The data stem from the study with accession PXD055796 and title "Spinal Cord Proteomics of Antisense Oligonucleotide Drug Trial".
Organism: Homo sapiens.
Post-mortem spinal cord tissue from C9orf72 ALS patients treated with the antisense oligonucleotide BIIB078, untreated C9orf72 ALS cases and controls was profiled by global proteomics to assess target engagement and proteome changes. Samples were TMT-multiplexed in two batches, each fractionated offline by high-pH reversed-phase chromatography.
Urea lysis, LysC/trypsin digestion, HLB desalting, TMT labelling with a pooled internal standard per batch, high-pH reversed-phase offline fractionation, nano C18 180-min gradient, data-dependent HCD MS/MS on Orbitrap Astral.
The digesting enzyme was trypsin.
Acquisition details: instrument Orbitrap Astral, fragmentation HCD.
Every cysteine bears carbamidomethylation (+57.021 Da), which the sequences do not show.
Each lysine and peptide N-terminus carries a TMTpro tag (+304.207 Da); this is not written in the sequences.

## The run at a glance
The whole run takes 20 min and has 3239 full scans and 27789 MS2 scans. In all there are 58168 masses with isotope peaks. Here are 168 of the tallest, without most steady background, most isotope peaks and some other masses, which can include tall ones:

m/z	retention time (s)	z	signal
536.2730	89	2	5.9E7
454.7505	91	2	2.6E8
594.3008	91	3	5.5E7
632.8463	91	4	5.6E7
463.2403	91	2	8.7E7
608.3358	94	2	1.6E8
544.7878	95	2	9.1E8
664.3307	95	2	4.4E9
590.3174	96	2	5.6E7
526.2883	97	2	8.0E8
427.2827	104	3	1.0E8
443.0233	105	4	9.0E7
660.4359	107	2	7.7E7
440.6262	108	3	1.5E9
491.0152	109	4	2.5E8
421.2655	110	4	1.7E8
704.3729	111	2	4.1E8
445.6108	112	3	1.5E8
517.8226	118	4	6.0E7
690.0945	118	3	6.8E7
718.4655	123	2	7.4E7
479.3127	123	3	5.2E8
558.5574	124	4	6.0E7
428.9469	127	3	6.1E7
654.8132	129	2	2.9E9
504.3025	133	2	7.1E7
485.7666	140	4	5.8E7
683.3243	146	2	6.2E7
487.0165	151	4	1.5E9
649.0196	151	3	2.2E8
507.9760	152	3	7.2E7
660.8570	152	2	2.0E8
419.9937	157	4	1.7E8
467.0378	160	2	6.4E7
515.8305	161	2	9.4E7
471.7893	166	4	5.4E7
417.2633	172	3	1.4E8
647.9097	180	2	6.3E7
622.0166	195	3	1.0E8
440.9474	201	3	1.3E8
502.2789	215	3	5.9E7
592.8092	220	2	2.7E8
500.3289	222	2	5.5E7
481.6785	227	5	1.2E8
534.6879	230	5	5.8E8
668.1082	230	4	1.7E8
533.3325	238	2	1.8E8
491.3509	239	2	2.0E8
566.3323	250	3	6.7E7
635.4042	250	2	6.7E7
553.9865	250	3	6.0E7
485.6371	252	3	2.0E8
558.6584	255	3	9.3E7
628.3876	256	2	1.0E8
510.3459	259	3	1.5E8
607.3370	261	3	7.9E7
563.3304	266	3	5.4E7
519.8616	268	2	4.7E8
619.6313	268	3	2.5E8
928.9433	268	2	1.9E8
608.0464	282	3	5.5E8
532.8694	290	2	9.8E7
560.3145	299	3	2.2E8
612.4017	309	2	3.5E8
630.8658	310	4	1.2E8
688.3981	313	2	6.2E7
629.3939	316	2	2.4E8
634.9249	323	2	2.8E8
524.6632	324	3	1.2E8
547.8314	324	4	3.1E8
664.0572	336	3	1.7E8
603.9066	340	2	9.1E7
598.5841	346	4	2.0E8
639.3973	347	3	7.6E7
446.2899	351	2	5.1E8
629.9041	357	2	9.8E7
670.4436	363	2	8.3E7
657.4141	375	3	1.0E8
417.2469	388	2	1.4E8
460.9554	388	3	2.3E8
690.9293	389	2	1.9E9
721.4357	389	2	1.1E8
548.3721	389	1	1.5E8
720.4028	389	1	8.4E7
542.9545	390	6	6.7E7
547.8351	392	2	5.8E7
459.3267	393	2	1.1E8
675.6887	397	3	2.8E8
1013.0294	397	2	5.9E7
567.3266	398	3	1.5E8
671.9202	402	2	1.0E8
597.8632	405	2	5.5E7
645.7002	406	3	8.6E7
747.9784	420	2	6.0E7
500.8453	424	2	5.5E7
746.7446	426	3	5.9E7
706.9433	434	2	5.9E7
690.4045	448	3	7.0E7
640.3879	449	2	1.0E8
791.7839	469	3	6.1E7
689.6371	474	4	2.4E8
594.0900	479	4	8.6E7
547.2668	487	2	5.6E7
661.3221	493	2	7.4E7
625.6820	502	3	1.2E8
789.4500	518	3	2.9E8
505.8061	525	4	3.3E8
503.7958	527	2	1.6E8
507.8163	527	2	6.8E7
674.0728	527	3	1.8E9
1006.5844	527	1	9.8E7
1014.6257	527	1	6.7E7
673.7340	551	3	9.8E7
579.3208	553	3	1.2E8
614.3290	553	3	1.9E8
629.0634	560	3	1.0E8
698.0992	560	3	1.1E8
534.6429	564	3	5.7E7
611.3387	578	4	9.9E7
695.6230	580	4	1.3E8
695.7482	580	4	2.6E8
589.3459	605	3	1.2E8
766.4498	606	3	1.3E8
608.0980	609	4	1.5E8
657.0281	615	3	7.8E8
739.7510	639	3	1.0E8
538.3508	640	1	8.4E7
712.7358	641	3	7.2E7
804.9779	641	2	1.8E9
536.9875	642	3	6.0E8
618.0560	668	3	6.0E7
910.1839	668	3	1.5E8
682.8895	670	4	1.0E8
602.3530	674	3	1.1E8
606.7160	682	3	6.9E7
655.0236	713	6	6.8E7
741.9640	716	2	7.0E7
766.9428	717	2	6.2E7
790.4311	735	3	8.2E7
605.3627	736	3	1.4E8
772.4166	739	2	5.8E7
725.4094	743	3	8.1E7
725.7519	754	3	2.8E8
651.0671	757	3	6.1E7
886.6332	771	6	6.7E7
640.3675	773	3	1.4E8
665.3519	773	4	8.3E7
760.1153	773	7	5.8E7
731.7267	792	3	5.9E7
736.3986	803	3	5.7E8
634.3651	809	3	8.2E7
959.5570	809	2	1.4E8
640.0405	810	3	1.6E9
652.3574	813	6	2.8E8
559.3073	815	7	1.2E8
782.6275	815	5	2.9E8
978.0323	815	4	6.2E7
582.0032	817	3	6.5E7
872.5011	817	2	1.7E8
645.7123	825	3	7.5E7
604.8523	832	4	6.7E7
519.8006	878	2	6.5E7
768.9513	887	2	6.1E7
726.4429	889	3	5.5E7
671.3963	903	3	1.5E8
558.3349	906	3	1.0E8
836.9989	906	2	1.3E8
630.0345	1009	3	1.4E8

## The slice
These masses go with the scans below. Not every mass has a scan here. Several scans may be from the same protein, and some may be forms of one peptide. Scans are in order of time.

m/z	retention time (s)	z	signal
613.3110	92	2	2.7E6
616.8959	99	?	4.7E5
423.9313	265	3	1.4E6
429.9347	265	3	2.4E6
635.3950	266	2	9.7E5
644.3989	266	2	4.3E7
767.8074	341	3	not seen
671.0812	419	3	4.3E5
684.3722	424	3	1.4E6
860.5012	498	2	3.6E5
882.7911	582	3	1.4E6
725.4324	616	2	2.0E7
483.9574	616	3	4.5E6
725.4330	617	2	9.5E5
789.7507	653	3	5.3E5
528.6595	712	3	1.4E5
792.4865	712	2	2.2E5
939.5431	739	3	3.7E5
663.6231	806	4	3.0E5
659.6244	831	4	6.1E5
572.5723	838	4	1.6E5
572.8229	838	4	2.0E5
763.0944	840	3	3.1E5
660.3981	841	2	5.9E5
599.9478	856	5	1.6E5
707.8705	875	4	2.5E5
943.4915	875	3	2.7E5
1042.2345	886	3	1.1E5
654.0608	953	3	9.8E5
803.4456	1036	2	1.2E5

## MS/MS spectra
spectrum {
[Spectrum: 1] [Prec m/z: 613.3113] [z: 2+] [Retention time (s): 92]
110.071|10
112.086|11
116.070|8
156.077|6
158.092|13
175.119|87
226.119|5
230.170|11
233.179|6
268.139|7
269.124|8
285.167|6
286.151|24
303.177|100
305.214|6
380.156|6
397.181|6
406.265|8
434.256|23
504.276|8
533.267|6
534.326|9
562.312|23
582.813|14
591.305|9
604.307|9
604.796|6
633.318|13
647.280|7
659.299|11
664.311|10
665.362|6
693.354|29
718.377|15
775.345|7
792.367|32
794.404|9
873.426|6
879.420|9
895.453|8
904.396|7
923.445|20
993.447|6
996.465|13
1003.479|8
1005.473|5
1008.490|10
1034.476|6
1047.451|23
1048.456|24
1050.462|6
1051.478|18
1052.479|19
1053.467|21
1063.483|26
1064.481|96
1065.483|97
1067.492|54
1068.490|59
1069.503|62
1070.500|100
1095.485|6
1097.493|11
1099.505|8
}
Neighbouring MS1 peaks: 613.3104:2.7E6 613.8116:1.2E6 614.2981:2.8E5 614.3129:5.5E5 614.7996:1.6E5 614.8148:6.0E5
Fragment ions: y(1) at 175.119; y(2) at 303.177; y(4) at 533.267; y(5) at 664.311; y(6) at 792.367; b(1) at 434.256; b(2) at 562.312; b(3) at 693.354; b(4) at 794.404; b(5) at 923.445; y(1)-17 at 158.092; y(2)-18 at 285.167; y(2)-17 at 286.151; y(5)-17 at 647.280; y(6)-17 at 775.345; b(6)-17 at 1034.476; a(1) at 406.265; a(2) at 534.326; a(3) at 665.362; a(5) at 895.453; prec-18^2 at 604.307; prec-17^2 at 604.796; immonium R-17 at 112.086; tag ion at 305.214
Proposed peptides:
1. EQMTEQR	near certain
From: Inositol 1,4,5-trisphosphate-gated calcium channel ITPR2 (ITPR2, Q14571) (or a close relative)

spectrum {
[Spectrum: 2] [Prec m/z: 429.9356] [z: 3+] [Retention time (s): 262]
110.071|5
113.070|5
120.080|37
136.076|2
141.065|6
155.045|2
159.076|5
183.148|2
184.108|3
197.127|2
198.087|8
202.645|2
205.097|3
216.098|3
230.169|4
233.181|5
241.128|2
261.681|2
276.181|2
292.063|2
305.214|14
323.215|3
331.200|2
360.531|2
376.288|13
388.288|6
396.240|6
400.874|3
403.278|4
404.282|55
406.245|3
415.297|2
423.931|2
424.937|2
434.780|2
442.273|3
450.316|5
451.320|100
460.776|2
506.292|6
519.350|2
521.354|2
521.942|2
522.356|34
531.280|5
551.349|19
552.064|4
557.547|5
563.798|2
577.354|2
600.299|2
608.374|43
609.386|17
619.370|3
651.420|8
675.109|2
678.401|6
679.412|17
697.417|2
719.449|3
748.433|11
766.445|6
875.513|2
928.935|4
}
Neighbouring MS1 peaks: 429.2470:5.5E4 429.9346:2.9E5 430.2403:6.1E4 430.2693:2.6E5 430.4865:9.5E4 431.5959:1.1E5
Fragment ions: y(1) at 451.320; y(2) at 522.356; y(2)^2 at 261.681; y(3) at 609.386; b(1) at 404.282; b(2) at 551.349; b(3) at 608.374; b(4) at 679.412; b(5) at 766.445; y(5)-18 at 719.449; b(5)-18 at 748.433; a(1) at 376.288; prec-18^3 at 423.931; int. AS-18 at 141.065; int. AS at 159.076; int. GAS-18 at 198.087; int. FG at 205.097; int. GAS at 216.098; immonium F at 120.080; tag ion at 305.214
Proposed peptides:
1. VFGASAK	near certain
From: Glycogenin-1 (GYG1, P46976)

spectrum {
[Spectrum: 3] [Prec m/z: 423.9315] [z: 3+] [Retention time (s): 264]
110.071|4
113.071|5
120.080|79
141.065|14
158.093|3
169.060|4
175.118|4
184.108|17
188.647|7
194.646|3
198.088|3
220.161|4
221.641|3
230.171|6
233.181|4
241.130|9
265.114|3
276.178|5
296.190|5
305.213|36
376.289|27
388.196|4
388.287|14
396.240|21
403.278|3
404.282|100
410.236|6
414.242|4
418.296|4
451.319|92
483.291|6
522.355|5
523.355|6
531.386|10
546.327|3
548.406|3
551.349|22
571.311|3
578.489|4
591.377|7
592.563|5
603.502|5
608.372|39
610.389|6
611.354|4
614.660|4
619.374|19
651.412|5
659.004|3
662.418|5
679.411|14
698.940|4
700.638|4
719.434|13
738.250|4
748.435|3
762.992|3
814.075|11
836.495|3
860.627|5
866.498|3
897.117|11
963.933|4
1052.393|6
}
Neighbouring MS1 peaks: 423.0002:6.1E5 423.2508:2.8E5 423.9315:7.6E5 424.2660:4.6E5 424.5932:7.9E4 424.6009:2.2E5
Compared with scan 2, the neutral mass is about 18.01 Da lighter. Recurring here: that scan's b(1), b(2), b(3), b(4), y(1) and y(2). Moved by the same mass: scan 2's b(5) to 748.435, y(3) to 591.377.
Fragment ions: y(1) at 451.319; y(2) at 522.355; y(3) at 591.377; y(3)^2 at 296.190; y(4) at 662.418; y(5) at 719.434; y(6) at 866.498; b(1) at 404.282; b(2) at 551.349; b(3) at 608.372; b(4) at 679.411; b(5) at 748.435; a(1) at 376.289; a(2) at 523.355; a(4) at 651.412; int. AS[Dehydrated]-28 at 113.071; int. AS[Dehydrated] at 141.065; int. GAS[Dehydrated] at 198.088; immonium F at 120.080; tag ion at 305.213
Proposed peptides:
1. VFGAS[Dehydrated]AK	very likely
From: Glycogenin-1 (GYG1, P46976)

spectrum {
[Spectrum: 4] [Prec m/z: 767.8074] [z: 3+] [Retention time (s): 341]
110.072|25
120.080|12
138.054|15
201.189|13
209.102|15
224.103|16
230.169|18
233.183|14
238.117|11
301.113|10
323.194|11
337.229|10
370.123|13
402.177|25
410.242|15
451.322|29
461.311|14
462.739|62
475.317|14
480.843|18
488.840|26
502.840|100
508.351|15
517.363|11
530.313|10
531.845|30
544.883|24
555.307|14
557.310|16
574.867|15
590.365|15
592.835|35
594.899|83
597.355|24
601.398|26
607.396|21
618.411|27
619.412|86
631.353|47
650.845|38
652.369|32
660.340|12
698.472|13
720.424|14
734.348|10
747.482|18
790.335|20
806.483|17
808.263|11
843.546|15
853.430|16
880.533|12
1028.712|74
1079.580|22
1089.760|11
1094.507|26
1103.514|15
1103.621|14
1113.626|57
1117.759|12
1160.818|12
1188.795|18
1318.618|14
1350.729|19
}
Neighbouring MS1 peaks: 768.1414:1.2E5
Fragment ions: y(1) at 451.322; y(3) at 619.412; y(5) at 747.482; y(9) at 1113.626; y(9)^2 at 557.310; y(10)^2 at 592.835; b(4)^2 at 502.840; b(5) at 1117.759; b(6) at 1188.795; b(6)^2 at 594.899; b(11)^2 at 806.483; y(3)-18 at 601.398; a(5) at 1089.760
Proposed peptides:
1. KGPLIAPGPDGAPAK	near certain
From: Sodium- and chloride-dependent creatine transporter 1 (SLC6A8, P48029)

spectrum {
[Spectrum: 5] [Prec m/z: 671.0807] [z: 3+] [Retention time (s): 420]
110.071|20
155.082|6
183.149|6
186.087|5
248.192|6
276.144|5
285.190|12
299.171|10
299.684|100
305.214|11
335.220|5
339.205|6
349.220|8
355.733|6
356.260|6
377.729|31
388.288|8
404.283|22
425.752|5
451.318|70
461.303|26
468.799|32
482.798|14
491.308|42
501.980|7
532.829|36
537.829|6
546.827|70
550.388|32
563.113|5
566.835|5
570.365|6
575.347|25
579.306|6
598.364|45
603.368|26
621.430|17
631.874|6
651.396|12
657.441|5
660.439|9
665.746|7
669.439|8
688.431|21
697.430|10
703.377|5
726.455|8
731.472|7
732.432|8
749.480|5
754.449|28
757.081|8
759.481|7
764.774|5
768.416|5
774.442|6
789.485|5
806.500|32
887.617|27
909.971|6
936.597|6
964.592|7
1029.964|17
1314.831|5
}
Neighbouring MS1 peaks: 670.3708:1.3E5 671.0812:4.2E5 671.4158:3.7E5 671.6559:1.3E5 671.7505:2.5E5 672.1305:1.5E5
Fragment ions: y(1) at 451.318; y(2) at 550.388; y(3) at 621.430; y(4) at 749.480; y(5) at 806.500; b(1) at 404.283; b(2) at 461.303; b(3) at 598.364; b(3)^2 at 299.684; b(4) at 697.430; b(4)^2 at 349.220; b(5) at 754.449; b(5)^2 at 377.729; b(7) at 964.592; b(7)^2 at 482.798; b(8)^2 at 546.827; b(9)^2 at 603.368; b(10)^2 at 631.874; y(4)-18 at 731.472; y(5)-17 at 789.485; b(8)-18^2 at 537.829; a(3) at 570.365; a(4) at 669.439; a(5) at 726.455; a(7) at 936.597; int. GP at 155.082; int. GQ at 186.087; int. QIG at 299.171; immonium H at 110.071; tag ion at 305.214
Proposed peptides:
1. VGHVGPLQIGQAVK	near certain
From: E3 ubiquitin-protein ligase TRIM32 (TRIM32, Q13049)

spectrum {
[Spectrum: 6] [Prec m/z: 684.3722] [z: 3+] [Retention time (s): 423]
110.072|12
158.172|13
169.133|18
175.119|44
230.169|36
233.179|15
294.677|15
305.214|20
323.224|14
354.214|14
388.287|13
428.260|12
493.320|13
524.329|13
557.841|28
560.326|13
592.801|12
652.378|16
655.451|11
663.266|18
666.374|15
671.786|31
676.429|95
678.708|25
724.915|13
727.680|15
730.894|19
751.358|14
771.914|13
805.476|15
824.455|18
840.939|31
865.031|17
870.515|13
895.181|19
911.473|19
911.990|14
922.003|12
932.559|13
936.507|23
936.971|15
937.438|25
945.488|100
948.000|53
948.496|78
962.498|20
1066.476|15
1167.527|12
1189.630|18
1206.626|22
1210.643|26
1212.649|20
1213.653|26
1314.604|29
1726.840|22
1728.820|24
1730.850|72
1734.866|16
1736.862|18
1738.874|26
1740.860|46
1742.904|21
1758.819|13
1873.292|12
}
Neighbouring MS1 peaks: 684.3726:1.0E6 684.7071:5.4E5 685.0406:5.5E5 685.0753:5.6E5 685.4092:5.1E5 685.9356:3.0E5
Fragment ions: y(1) at 175.119; y(4) at 428.260; y(6) at 751.358; y(7) at 937.438; y(8) at 1066.476; y(9) at 1167.527; y(10) at 1314.604; b(3)^2 at 493.320; b(4)^2 at 557.841; b(6)^2 at 730.894; b(8)^2 at 840.939; y(3)-17 at 354.214; tag ion at 305.214
Proposed peptides:
1. KFTEWCYGPVR	near certain
From: Transient receptor potential cation channel subfamily V member 2 (TRPV2, Q9Y5S1)

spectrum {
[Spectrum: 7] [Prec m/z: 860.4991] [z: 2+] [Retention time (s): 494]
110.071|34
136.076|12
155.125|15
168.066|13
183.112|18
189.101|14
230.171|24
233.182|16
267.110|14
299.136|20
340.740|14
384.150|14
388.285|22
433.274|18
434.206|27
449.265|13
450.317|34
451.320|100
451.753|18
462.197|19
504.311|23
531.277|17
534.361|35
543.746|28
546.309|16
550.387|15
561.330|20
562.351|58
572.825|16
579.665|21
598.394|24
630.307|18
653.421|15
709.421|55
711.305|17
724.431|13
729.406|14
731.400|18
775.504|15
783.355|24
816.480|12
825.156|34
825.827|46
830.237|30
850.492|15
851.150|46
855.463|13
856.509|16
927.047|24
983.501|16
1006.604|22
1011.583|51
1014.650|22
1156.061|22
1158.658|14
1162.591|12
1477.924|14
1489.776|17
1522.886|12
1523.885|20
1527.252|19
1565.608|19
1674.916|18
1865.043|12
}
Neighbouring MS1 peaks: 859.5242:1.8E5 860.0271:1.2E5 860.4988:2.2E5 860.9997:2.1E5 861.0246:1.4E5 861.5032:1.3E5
Fragment ions: y(1) at 451.320; y(2) at 550.387; y(6) at 1011.583; y(7) at 1158.658; b(2) at 449.265; b(3) at 562.351; b(4) at 709.421; a(3) at 534.361; int. PSN at 299.136; int. PSNY at 462.197; immonium Y at 136.076
Proposed peptides:
1. SGIFPSNYVK	near certain
From: Intersectin-2 (ITSN2, Q9NZM3)

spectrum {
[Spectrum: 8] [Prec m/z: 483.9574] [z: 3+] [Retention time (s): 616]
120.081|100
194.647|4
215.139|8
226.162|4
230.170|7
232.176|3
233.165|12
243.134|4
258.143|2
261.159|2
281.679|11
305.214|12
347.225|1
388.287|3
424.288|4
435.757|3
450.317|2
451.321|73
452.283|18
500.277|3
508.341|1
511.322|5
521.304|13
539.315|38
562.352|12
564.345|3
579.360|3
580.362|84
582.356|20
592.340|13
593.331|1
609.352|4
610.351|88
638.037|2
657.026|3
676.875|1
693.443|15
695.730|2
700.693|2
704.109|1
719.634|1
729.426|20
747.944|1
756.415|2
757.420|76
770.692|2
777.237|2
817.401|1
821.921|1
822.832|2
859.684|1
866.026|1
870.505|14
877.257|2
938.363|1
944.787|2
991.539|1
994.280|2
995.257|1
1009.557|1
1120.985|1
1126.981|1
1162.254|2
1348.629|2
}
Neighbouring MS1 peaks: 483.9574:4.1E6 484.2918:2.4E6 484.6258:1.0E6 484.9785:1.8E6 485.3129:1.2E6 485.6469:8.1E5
Fragment ions: y(1) at 451.321; y(1)^2 at 226.162; y(2) at 580.362; y(3) at 693.443; y(3)^2 at 347.225; b(1) at 452.283; b(2) at 539.315; b(3) at 610.351; b(4) at 757.420; b(5) at 870.505; y(2)-18 at 562.352; y(2)-18^2 at 281.679; b(2)-18 at 521.304; b(3)-18 at 592.340; a(1) at 424.288; a(2) at 511.322; a(3) at 582.356; a(4) at 729.426; int. LE-28 at 215.139; int. FL-28 at 233.165; int. LE at 243.134; int. FL at 261.159; immonium F at 120.081; tag ion at 305.214
Proposed peptides:
1. FSAFLEK	near certain
From: Glycogen phosphorylase, brain form (PYGB, P11216)

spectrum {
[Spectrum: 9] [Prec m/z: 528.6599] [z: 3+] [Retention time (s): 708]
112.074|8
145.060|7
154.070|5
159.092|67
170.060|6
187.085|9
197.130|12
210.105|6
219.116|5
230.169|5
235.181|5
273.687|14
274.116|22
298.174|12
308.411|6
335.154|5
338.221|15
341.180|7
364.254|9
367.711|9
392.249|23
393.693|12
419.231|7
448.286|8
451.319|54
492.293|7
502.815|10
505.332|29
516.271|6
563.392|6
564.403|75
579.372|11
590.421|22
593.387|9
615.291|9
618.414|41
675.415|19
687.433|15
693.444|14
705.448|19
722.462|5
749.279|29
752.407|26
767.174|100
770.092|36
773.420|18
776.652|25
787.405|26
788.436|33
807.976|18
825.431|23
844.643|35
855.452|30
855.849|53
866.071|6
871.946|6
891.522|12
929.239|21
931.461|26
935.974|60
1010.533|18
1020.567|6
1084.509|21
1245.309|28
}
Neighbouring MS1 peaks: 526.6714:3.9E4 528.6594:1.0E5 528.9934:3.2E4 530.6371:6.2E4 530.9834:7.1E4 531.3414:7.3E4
Fragment ions: y(1) at 451.319; y(2) at 564.403; y(3) at 693.444; b(1) at 392.249; b(2) at 505.332; b(3) at 618.414; b(4) at 705.448; b(5) at 891.522; b(6) at 1020.567; y(3)-18^2 at 338.221; b(4)-18 at 687.433; a(1) at 364.254; a(3) at 590.421; immonium W at 159.092
Proposed peptides:
1. SILSWELK	near certain
From: Interferon alpha/beta receptor 2 (IFNAR2, P48551)

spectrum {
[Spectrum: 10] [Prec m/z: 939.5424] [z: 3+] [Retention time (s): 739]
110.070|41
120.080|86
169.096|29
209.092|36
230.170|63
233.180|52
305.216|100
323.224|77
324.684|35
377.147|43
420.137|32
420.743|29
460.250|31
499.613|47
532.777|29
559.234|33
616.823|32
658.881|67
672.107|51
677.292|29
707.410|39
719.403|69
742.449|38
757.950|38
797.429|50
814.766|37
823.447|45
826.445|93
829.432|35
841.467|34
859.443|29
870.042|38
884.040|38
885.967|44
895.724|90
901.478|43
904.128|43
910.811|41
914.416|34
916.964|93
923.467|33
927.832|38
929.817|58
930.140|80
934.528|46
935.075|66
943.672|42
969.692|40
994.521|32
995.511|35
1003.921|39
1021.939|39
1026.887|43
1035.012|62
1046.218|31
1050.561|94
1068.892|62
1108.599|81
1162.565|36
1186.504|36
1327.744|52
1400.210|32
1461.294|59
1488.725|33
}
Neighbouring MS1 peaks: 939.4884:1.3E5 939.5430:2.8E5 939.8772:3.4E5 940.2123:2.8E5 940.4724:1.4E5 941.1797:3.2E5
Fragment ions: y(10) at 1050.561; b(5) at 719.403; b(7) at 995.511; b(8) at 1108.599; b(11)^2 at 884.040; immonium F at 120.080; tag ion at 305.216
Proposed peptides:
1. ASGQAFELILKPPSPISEAPR	toss-up
From: Stathmin-2 (STMN2, Q93045), if the peptide is right

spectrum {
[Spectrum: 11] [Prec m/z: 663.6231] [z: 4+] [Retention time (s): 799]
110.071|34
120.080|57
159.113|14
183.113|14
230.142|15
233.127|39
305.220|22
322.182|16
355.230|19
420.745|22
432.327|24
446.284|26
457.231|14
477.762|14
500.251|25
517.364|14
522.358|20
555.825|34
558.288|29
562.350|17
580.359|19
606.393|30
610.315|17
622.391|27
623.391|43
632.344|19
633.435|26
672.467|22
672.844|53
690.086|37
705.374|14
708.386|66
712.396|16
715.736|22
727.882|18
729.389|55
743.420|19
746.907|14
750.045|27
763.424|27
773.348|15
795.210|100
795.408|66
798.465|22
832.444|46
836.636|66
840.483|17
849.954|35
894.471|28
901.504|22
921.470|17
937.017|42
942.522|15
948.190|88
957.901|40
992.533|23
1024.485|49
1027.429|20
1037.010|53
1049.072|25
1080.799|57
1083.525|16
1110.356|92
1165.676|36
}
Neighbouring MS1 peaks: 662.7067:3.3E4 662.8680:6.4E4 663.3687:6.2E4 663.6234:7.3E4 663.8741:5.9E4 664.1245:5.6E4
Fragment ions: y(2) at 580.359; y(3) at 743.420; y(4) at 840.483; y(4)^2 at 420.745; b(10)^2 at 672.844; b(11)^2 at 729.389; b(13)^2 at 849.954; y(2)-18 at 562.350; b(7)-18^2 at 500.251; immonium H at 110.071
Proposed peptides:
1. NM[Oxidation]GAHSVVLDLLQIPYEK	very likely
From: Inositol 1,4,5-trisphosphate-gated calcium channel ITPR2 (ITPR2, Q14571)

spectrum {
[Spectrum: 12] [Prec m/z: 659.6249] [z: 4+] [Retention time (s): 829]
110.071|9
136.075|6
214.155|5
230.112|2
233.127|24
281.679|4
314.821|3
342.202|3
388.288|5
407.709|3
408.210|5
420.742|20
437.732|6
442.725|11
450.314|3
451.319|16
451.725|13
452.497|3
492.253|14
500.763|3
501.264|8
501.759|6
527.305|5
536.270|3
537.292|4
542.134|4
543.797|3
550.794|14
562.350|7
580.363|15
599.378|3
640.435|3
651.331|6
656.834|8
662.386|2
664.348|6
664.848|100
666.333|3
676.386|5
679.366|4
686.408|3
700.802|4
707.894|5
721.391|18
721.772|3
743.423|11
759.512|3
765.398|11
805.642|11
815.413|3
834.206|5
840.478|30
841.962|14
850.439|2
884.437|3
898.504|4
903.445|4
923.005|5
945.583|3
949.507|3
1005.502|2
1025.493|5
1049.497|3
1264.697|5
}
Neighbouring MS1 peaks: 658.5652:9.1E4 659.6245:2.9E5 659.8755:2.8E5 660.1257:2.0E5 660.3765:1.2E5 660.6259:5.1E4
Relative to scan 11, this peptide measures about 15.99 Da lighter. Recurring here: scan 11's y(2), y(3), y(4) and y(4)^2. Shifted by that mass, divided by the ion's charge: scan 11's b(10)^2 to 664.848, b(11)^2 to 721.391, b(13)^2 to 841.962.
Fragment ions: y(1) at 451.319; y(2) at 580.363; y(3) at 743.423; y(4) at 840.478; y(4)^2 at 420.742; b(5) at 815.413; b(5)^2 at 408.210; b(6)^2 at 451.725; b(7)^2 at 501.264; b(8)^2 at 550.794; b(10)^2 at 664.848; b(11)^2 at 721.391; b(13)^2 at 841.962; b(14)^2 at 898.504; y(2)-18 at 562.350; y(2)-18^2 at 281.679; b(6)-18 at 884.437; b(6)-18^2 at 442.725; b(7)-18^2 at 492.253; int. LDL at 342.202; immonium H at 110.071; immonium Y at 136.075
Proposed peptides:
1. NMGAHSVVLDLLQIPYEK	near certain
From: Inositol 1,4,5-trisphosphate-gated calcium channel ITPR2 (ITPR2, Q14571)

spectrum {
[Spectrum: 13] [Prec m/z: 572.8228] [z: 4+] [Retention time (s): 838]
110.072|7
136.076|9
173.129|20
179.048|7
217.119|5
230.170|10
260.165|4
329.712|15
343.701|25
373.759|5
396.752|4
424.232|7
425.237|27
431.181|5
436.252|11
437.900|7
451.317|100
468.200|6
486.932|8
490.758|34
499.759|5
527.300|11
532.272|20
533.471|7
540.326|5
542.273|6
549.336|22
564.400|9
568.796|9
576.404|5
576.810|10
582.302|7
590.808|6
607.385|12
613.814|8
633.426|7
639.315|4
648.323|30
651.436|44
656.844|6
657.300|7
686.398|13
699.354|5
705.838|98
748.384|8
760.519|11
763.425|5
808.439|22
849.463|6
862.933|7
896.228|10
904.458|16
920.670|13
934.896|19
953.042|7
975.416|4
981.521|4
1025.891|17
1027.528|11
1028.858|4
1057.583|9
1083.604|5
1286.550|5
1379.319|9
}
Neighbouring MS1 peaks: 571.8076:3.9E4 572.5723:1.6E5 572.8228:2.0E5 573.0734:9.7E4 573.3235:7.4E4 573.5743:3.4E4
Fragment ions: y(1) at 451.317; y(2) at 564.400; y(3) at 651.436; b(1) at 436.252; b(2) at 549.336; b(3) at 686.398; b(3)^2 at 343.701; b(4) at 849.463; b(4)^2 at 425.237; b(5)^2 at 490.758; b(7)^2 at 590.808; b(8)^2 at 648.323; b(9)^2 at 705.838; y(3)-18 at 633.426; y(4)-18^2 at 373.759; b(6)-18^2 at 532.272; b(8)-18^2 at 639.315; immonium H at 110.072; immonium Y at 136.076
Proposed peptides:
1. MLHYMTVDDLLSLK as its M+1 isotope	near certain
From: Liprin-beta-1 (PPFIBP1, Q86W92)

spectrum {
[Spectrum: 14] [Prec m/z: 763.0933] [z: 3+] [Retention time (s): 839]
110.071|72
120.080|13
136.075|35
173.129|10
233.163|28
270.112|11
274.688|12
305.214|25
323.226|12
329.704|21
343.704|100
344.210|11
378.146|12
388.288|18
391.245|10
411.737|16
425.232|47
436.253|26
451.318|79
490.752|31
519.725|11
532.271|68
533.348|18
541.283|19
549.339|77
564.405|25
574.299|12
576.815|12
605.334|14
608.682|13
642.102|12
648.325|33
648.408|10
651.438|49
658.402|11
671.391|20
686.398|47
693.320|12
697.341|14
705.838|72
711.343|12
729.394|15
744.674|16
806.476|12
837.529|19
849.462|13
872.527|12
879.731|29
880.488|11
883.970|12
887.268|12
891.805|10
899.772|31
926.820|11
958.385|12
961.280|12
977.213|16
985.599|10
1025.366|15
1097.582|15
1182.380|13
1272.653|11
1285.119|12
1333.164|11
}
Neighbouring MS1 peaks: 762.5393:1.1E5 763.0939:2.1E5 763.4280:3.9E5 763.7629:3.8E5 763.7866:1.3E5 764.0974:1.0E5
Fragment ions: y(1) at 451.318; y(2) at 564.405; y(3) at 651.438; b(1) at 436.253; b(2) at 549.339; b(3) at 686.398; b(3)^2 at 343.704; b(4) at 849.462; b(4)^2 at 425.232; b(5)^2 at 490.752; b(6)^2 at 541.283; b(8)^2 at 648.325; b(9)^2 at 705.838; b(6)-18^2 at 532.271; a(3) at 658.402; immonium H at 110.071; immonium Y at 136.075; tag ion at 305.214
Proposed peptides:
1. MLHYMTVDDLLSLK	near certain
From: Liprin-beta-1 (PPFIBP1, Q86W92)

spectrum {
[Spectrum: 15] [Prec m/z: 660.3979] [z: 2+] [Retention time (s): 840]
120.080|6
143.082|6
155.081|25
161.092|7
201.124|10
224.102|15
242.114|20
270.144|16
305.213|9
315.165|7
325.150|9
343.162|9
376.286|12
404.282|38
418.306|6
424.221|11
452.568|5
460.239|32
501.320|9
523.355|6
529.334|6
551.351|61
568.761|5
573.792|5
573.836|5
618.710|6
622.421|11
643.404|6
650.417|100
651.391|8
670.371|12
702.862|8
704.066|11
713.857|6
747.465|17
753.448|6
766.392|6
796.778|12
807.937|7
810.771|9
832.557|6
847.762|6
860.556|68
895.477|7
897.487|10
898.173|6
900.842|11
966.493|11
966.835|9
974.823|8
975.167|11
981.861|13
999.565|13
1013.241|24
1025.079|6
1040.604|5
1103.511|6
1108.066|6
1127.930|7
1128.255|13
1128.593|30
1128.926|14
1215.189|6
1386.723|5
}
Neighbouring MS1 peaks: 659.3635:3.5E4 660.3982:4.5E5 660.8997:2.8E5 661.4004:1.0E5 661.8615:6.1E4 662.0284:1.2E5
Fragment ions: y(5) at 460.239; y(7) at 670.371; b(1) at 404.282; b(2) at 551.351; b(3) at 650.417; b(4) at 747.465; b(5) at 860.556; y(2)-18 at 201.124; a(1) at 376.286; a(2) at 523.355; a(3) at 622.421; a(5) at 832.557; prec-18^2 at 651.391; int. PG at 155.081; int. PGS-18 at 224.102; int. PGS at 242.114; int. PGST at 343.162; immonium F at 120.080; tag ion at 305.213
Proposed peptides:
1. VFVPLPGSTV	near certain
From: Protein odr-4 homolog (ODR4, Q5SWX8)

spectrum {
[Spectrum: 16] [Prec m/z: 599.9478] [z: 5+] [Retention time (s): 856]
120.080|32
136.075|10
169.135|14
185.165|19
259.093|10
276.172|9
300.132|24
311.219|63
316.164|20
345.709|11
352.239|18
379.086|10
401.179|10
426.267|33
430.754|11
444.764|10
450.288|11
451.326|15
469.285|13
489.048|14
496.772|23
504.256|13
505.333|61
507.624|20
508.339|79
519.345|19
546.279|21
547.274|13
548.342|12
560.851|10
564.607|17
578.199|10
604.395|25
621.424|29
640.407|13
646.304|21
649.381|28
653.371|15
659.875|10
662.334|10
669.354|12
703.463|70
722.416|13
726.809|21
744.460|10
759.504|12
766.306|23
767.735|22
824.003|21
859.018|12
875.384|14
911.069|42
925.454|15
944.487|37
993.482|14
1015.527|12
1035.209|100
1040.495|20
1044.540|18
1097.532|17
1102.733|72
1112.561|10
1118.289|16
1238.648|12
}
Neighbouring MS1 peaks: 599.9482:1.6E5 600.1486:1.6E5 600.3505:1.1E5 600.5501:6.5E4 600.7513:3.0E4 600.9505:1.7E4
Fragment ions: y(1) at 451.326; y(2) at 508.339; y(3) at 621.424; y(3)^2 at 311.219; y(12)^3 at 653.371; b(2) at 505.333; b(3) at 604.395; b(4) at 703.463; b(10)^2 at 859.018; y(4)-17^2 at 352.239; immonium F at 120.080
Proposed peptides:
1. VTVVFSTVFKDDDDVVIGK	very likely
From: Actin-related protein 2/3 complex subunit 2 (ARPC2, O15144)

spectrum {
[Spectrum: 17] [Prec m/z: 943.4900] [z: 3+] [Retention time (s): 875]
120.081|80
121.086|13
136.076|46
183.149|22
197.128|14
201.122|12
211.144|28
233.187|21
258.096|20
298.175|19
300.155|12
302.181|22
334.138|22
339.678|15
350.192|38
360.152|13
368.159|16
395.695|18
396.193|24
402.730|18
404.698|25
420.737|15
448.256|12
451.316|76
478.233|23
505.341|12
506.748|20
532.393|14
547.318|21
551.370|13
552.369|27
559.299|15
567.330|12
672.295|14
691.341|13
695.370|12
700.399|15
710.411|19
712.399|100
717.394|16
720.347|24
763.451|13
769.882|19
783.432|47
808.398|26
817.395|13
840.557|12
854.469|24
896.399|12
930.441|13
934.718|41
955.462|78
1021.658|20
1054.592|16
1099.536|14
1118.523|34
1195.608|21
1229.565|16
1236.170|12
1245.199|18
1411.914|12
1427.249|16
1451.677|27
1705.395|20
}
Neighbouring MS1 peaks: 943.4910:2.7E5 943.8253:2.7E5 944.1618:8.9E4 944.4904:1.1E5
Fragment ions: y(1) at 451.316; y(2) at 552.369; y(3) at 712.399; y(4) at 783.432; y(5) at 854.469; y(7) at 1054.592; b(3) at 547.318; b(5) at 808.398; b(6) at 955.462; b(7) at 1118.523; b(10) at 1451.677; y(3)-17 at 695.370; int. LP-28 at 183.149; int. LS at 201.122; int. LP at 211.144; int. PLS at 298.175; int. GEL at 300.155; int. FGE at 334.138; int. YFG at 368.159; immonium F at 120.081; immonium Y at 136.076
Proposed peptides:
1. GQGTCFYFGELPLSLAACTK	near certain
From: Transient receptor potential cation channel subfamily V member 2 (TRPV2, Q9Y5S1)

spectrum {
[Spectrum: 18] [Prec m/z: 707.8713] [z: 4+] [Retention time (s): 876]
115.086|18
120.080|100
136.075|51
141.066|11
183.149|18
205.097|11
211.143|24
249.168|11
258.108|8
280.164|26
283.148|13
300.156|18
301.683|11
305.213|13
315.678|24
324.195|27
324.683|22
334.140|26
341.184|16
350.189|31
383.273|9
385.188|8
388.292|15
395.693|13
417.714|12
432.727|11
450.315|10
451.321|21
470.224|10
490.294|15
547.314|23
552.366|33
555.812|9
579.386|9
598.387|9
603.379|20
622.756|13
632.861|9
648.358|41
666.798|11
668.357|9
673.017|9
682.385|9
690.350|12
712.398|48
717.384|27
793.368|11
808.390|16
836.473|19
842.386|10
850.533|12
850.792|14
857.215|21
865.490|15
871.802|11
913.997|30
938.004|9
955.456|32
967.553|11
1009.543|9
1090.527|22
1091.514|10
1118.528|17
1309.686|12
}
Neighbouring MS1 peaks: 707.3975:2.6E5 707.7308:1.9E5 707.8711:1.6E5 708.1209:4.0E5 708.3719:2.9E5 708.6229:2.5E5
Same neutral mass as scan 17, in a different charge state and at about the same time. Recurring here: scan 17's b(3), b(5), b(6), b(7), y(1), y(2) and y(3).
Fragment ions: y(1) at 451.321; y(2) at 552.366; y(3) at 712.398; y(6) at 967.553; y(9)^2 at 632.861; b(2) at 490.294; b(3) at 547.314; b(4) at 648.358; b(5) at 808.390; b(6) at 955.456; b(7) at 1118.528; y(5)-18 at 836.473; a(7) at 1090.527; int. GEL at 300.156; int. FGE at 334.140; immonium F at 120.080; immonium Y at 136.075; tag ion at 305.213
Proposed peptides:
1. GQGTCFYFGELPLSLAACTK	near certain
From: Transient receptor potential cation channel subfamily V member 2 (TRPV2, Q9Y5S1)

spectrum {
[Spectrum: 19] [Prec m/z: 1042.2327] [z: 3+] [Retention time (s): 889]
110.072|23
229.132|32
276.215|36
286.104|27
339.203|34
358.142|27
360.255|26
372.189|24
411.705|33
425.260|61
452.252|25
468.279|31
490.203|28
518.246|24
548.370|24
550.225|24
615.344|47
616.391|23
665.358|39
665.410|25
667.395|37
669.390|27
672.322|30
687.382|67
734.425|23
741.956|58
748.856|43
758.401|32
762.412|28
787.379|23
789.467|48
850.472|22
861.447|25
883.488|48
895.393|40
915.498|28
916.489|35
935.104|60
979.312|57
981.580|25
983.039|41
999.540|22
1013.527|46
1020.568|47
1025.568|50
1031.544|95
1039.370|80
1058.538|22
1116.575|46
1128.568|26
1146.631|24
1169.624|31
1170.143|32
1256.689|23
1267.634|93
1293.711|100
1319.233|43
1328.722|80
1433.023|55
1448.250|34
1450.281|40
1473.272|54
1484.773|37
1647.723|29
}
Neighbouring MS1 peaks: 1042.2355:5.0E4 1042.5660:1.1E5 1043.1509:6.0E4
Fragment ions: y(3) at 425.260; y(5) at 667.395; y(11) at 1293.711; b(1) at 452.252; y(7)-17 at 850.472; b(5)-64 at 758.401; prec-64^3 at 1020.568; immonium H at 110.072
Proposed peptides:
1. M[Oxidation]SPDAMNALFKPTIDSIIEHLR as its M+1 isotope	toss-up
From: Heat shock 70 kDa protein 12A (HSPA12A, O43301), if the peptide is right

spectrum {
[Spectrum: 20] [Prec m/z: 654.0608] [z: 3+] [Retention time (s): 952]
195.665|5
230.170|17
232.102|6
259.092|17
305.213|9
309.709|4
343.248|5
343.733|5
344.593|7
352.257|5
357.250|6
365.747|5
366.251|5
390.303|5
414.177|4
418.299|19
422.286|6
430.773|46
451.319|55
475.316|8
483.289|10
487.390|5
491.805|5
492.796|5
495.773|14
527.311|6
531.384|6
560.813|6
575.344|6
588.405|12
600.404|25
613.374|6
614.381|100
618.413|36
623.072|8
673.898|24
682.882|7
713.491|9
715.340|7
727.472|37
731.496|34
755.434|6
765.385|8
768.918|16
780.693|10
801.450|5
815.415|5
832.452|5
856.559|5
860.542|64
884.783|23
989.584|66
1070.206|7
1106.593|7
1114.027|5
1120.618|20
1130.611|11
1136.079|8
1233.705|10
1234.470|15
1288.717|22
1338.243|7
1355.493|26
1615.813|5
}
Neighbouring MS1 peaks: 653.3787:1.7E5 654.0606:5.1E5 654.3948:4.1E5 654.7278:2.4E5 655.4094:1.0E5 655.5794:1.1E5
Fragment ions: y(1) at 451.319; y(2) at 614.381; y(3) at 727.472; b(1) at 418.299; b(2) at 531.384; b(3) at 618.413; b(4) at 731.496; b(5) at 860.542; b(6) at 989.584; b(7) at 1120.618; b(8) at 1233.705; b(3)-18 at 600.404; b(4)-18 at 713.491; a(1) at 390.303; int. EE at 259.092; tag ion at 305.213
Proposed peptides:
1. LLSIEEMLIYK	near certain
From: Fucose-1-phosphate guanylyltransferase (FPGT, O14772)

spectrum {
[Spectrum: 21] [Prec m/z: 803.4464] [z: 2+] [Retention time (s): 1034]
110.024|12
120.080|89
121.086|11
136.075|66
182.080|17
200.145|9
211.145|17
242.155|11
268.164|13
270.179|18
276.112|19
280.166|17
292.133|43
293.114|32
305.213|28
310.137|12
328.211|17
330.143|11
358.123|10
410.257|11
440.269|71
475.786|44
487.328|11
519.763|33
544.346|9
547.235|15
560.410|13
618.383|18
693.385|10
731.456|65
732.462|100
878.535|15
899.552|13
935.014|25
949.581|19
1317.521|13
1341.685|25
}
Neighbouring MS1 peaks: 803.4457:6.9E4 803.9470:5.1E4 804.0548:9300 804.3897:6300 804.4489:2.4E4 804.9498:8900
Fragment ions: y(1) at 182.080; y(2) at 310.137; b(3) at 618.383; b(4) at 731.456; b(5) at 878.535; b(6) at 949.581; y(2)-17 at 293.114; immonium F at 120.080; immonium Y at 136.075; tag ion at 305.213
Proposed peptides:
1. ALEIFAYALQY	near certain
From: Heat shock 70 kDa protein 12A (HSPA12A, O43301)

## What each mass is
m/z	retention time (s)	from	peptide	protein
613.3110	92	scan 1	EQMTEQR	ITPR2 (or a close relative)
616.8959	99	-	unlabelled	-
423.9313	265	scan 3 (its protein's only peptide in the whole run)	VFGAS[Dehydrated]AK	GYG1 (rests on one peptide)
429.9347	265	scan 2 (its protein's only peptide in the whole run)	VFGASAK	GYG1 (rests on one peptide)
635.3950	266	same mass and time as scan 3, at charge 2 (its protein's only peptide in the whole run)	VFGAS[Dehydrated]AK	GYG1 (rests on one peptide)
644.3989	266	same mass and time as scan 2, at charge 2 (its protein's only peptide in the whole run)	VFGASAK	GYG1 (rests on one peptide)
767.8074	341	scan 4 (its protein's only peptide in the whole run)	KGPLIAPGPDGAPAK	SLC6A8 (rests on one peptide)
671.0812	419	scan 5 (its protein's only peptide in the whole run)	VGHVGPLQIGQAVK	TRIM32 (rests on one peptide)
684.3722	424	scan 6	KFTEWCYGPVR	TRPV2
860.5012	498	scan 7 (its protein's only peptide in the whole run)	SGIFPSNYVK	ITSN2 (rests on one peptide)
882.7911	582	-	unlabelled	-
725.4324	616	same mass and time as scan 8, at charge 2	FSAFLEK	PYGB
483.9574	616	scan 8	FSAFLEK	PYGB
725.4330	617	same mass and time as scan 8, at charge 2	FSAFLEK	PYGB
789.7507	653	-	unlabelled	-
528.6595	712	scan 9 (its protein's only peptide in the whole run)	SILSWELK	IFNAR2 (rests on one peptide)
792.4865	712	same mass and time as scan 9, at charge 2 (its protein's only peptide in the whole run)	SILSWELK	IFNAR2 (rests on one peptide)
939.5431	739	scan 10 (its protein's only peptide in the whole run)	ASGQAFELILKPPSPISEAPR (uncertain)	STMN2, if the peptide is right (rests on one peptide)
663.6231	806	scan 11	NM[Oxidation]GAHSVVLDLLQIPYEK	ITPR2
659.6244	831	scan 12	NMGAHSVVLDLLQIPYEK	ITPR2
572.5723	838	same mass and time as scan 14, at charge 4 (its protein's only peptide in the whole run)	MLHYMTVDDLLSLK	PPFIBP1 (rests on one peptide)
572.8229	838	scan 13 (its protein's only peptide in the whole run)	MLHYMTVDDLLSLK as its M+1 isotope	PPFIBP1 (rests on one peptide)
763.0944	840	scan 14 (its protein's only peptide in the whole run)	MLHYMTVDDLLSLK	PPFIBP1 (rests on one peptide)
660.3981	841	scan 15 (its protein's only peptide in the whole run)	VFVPLPGSTV	ODR4 (rests on one peptide)
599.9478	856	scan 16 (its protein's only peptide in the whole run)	VTVVFSTVFKDDDDVVIGK	ARPC2 (rests on one peptide)
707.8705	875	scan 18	GQGTCFYFGELPLSLAACTK	TRPV2
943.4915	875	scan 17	GQGTCFYFGELPLSLAACTK	TRPV2
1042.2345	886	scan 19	M[Oxidation]SPDAMNALFKPTIDSIIEHLR as its M+1 isotope (uncertain)	HSPA12A, if the peptide is right
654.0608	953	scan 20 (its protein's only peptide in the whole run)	LLSIEEMLIYK	FPGT (rests on one peptide)
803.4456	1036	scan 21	ALEIFAYALQY	HSPA12A

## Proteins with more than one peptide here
- Scans 1, 11 and 12: 2 peptides of Inositol 1,4,5-trisphosphate-gated calcium channel ITPR2 (ITPR2, Q14571). These scans cover residues 1209-1226 and 2672-2678 of its 2701 residues. 1 of the peptides could also come from a close relative.
- Scans 6, 17 and 18: 2 peptides of Transient receptor potential cation channel subfamily V member 2 (TRPV2, Q9Y5S1). These scans cover residues 201-220 and 327-337 of its 764 residues.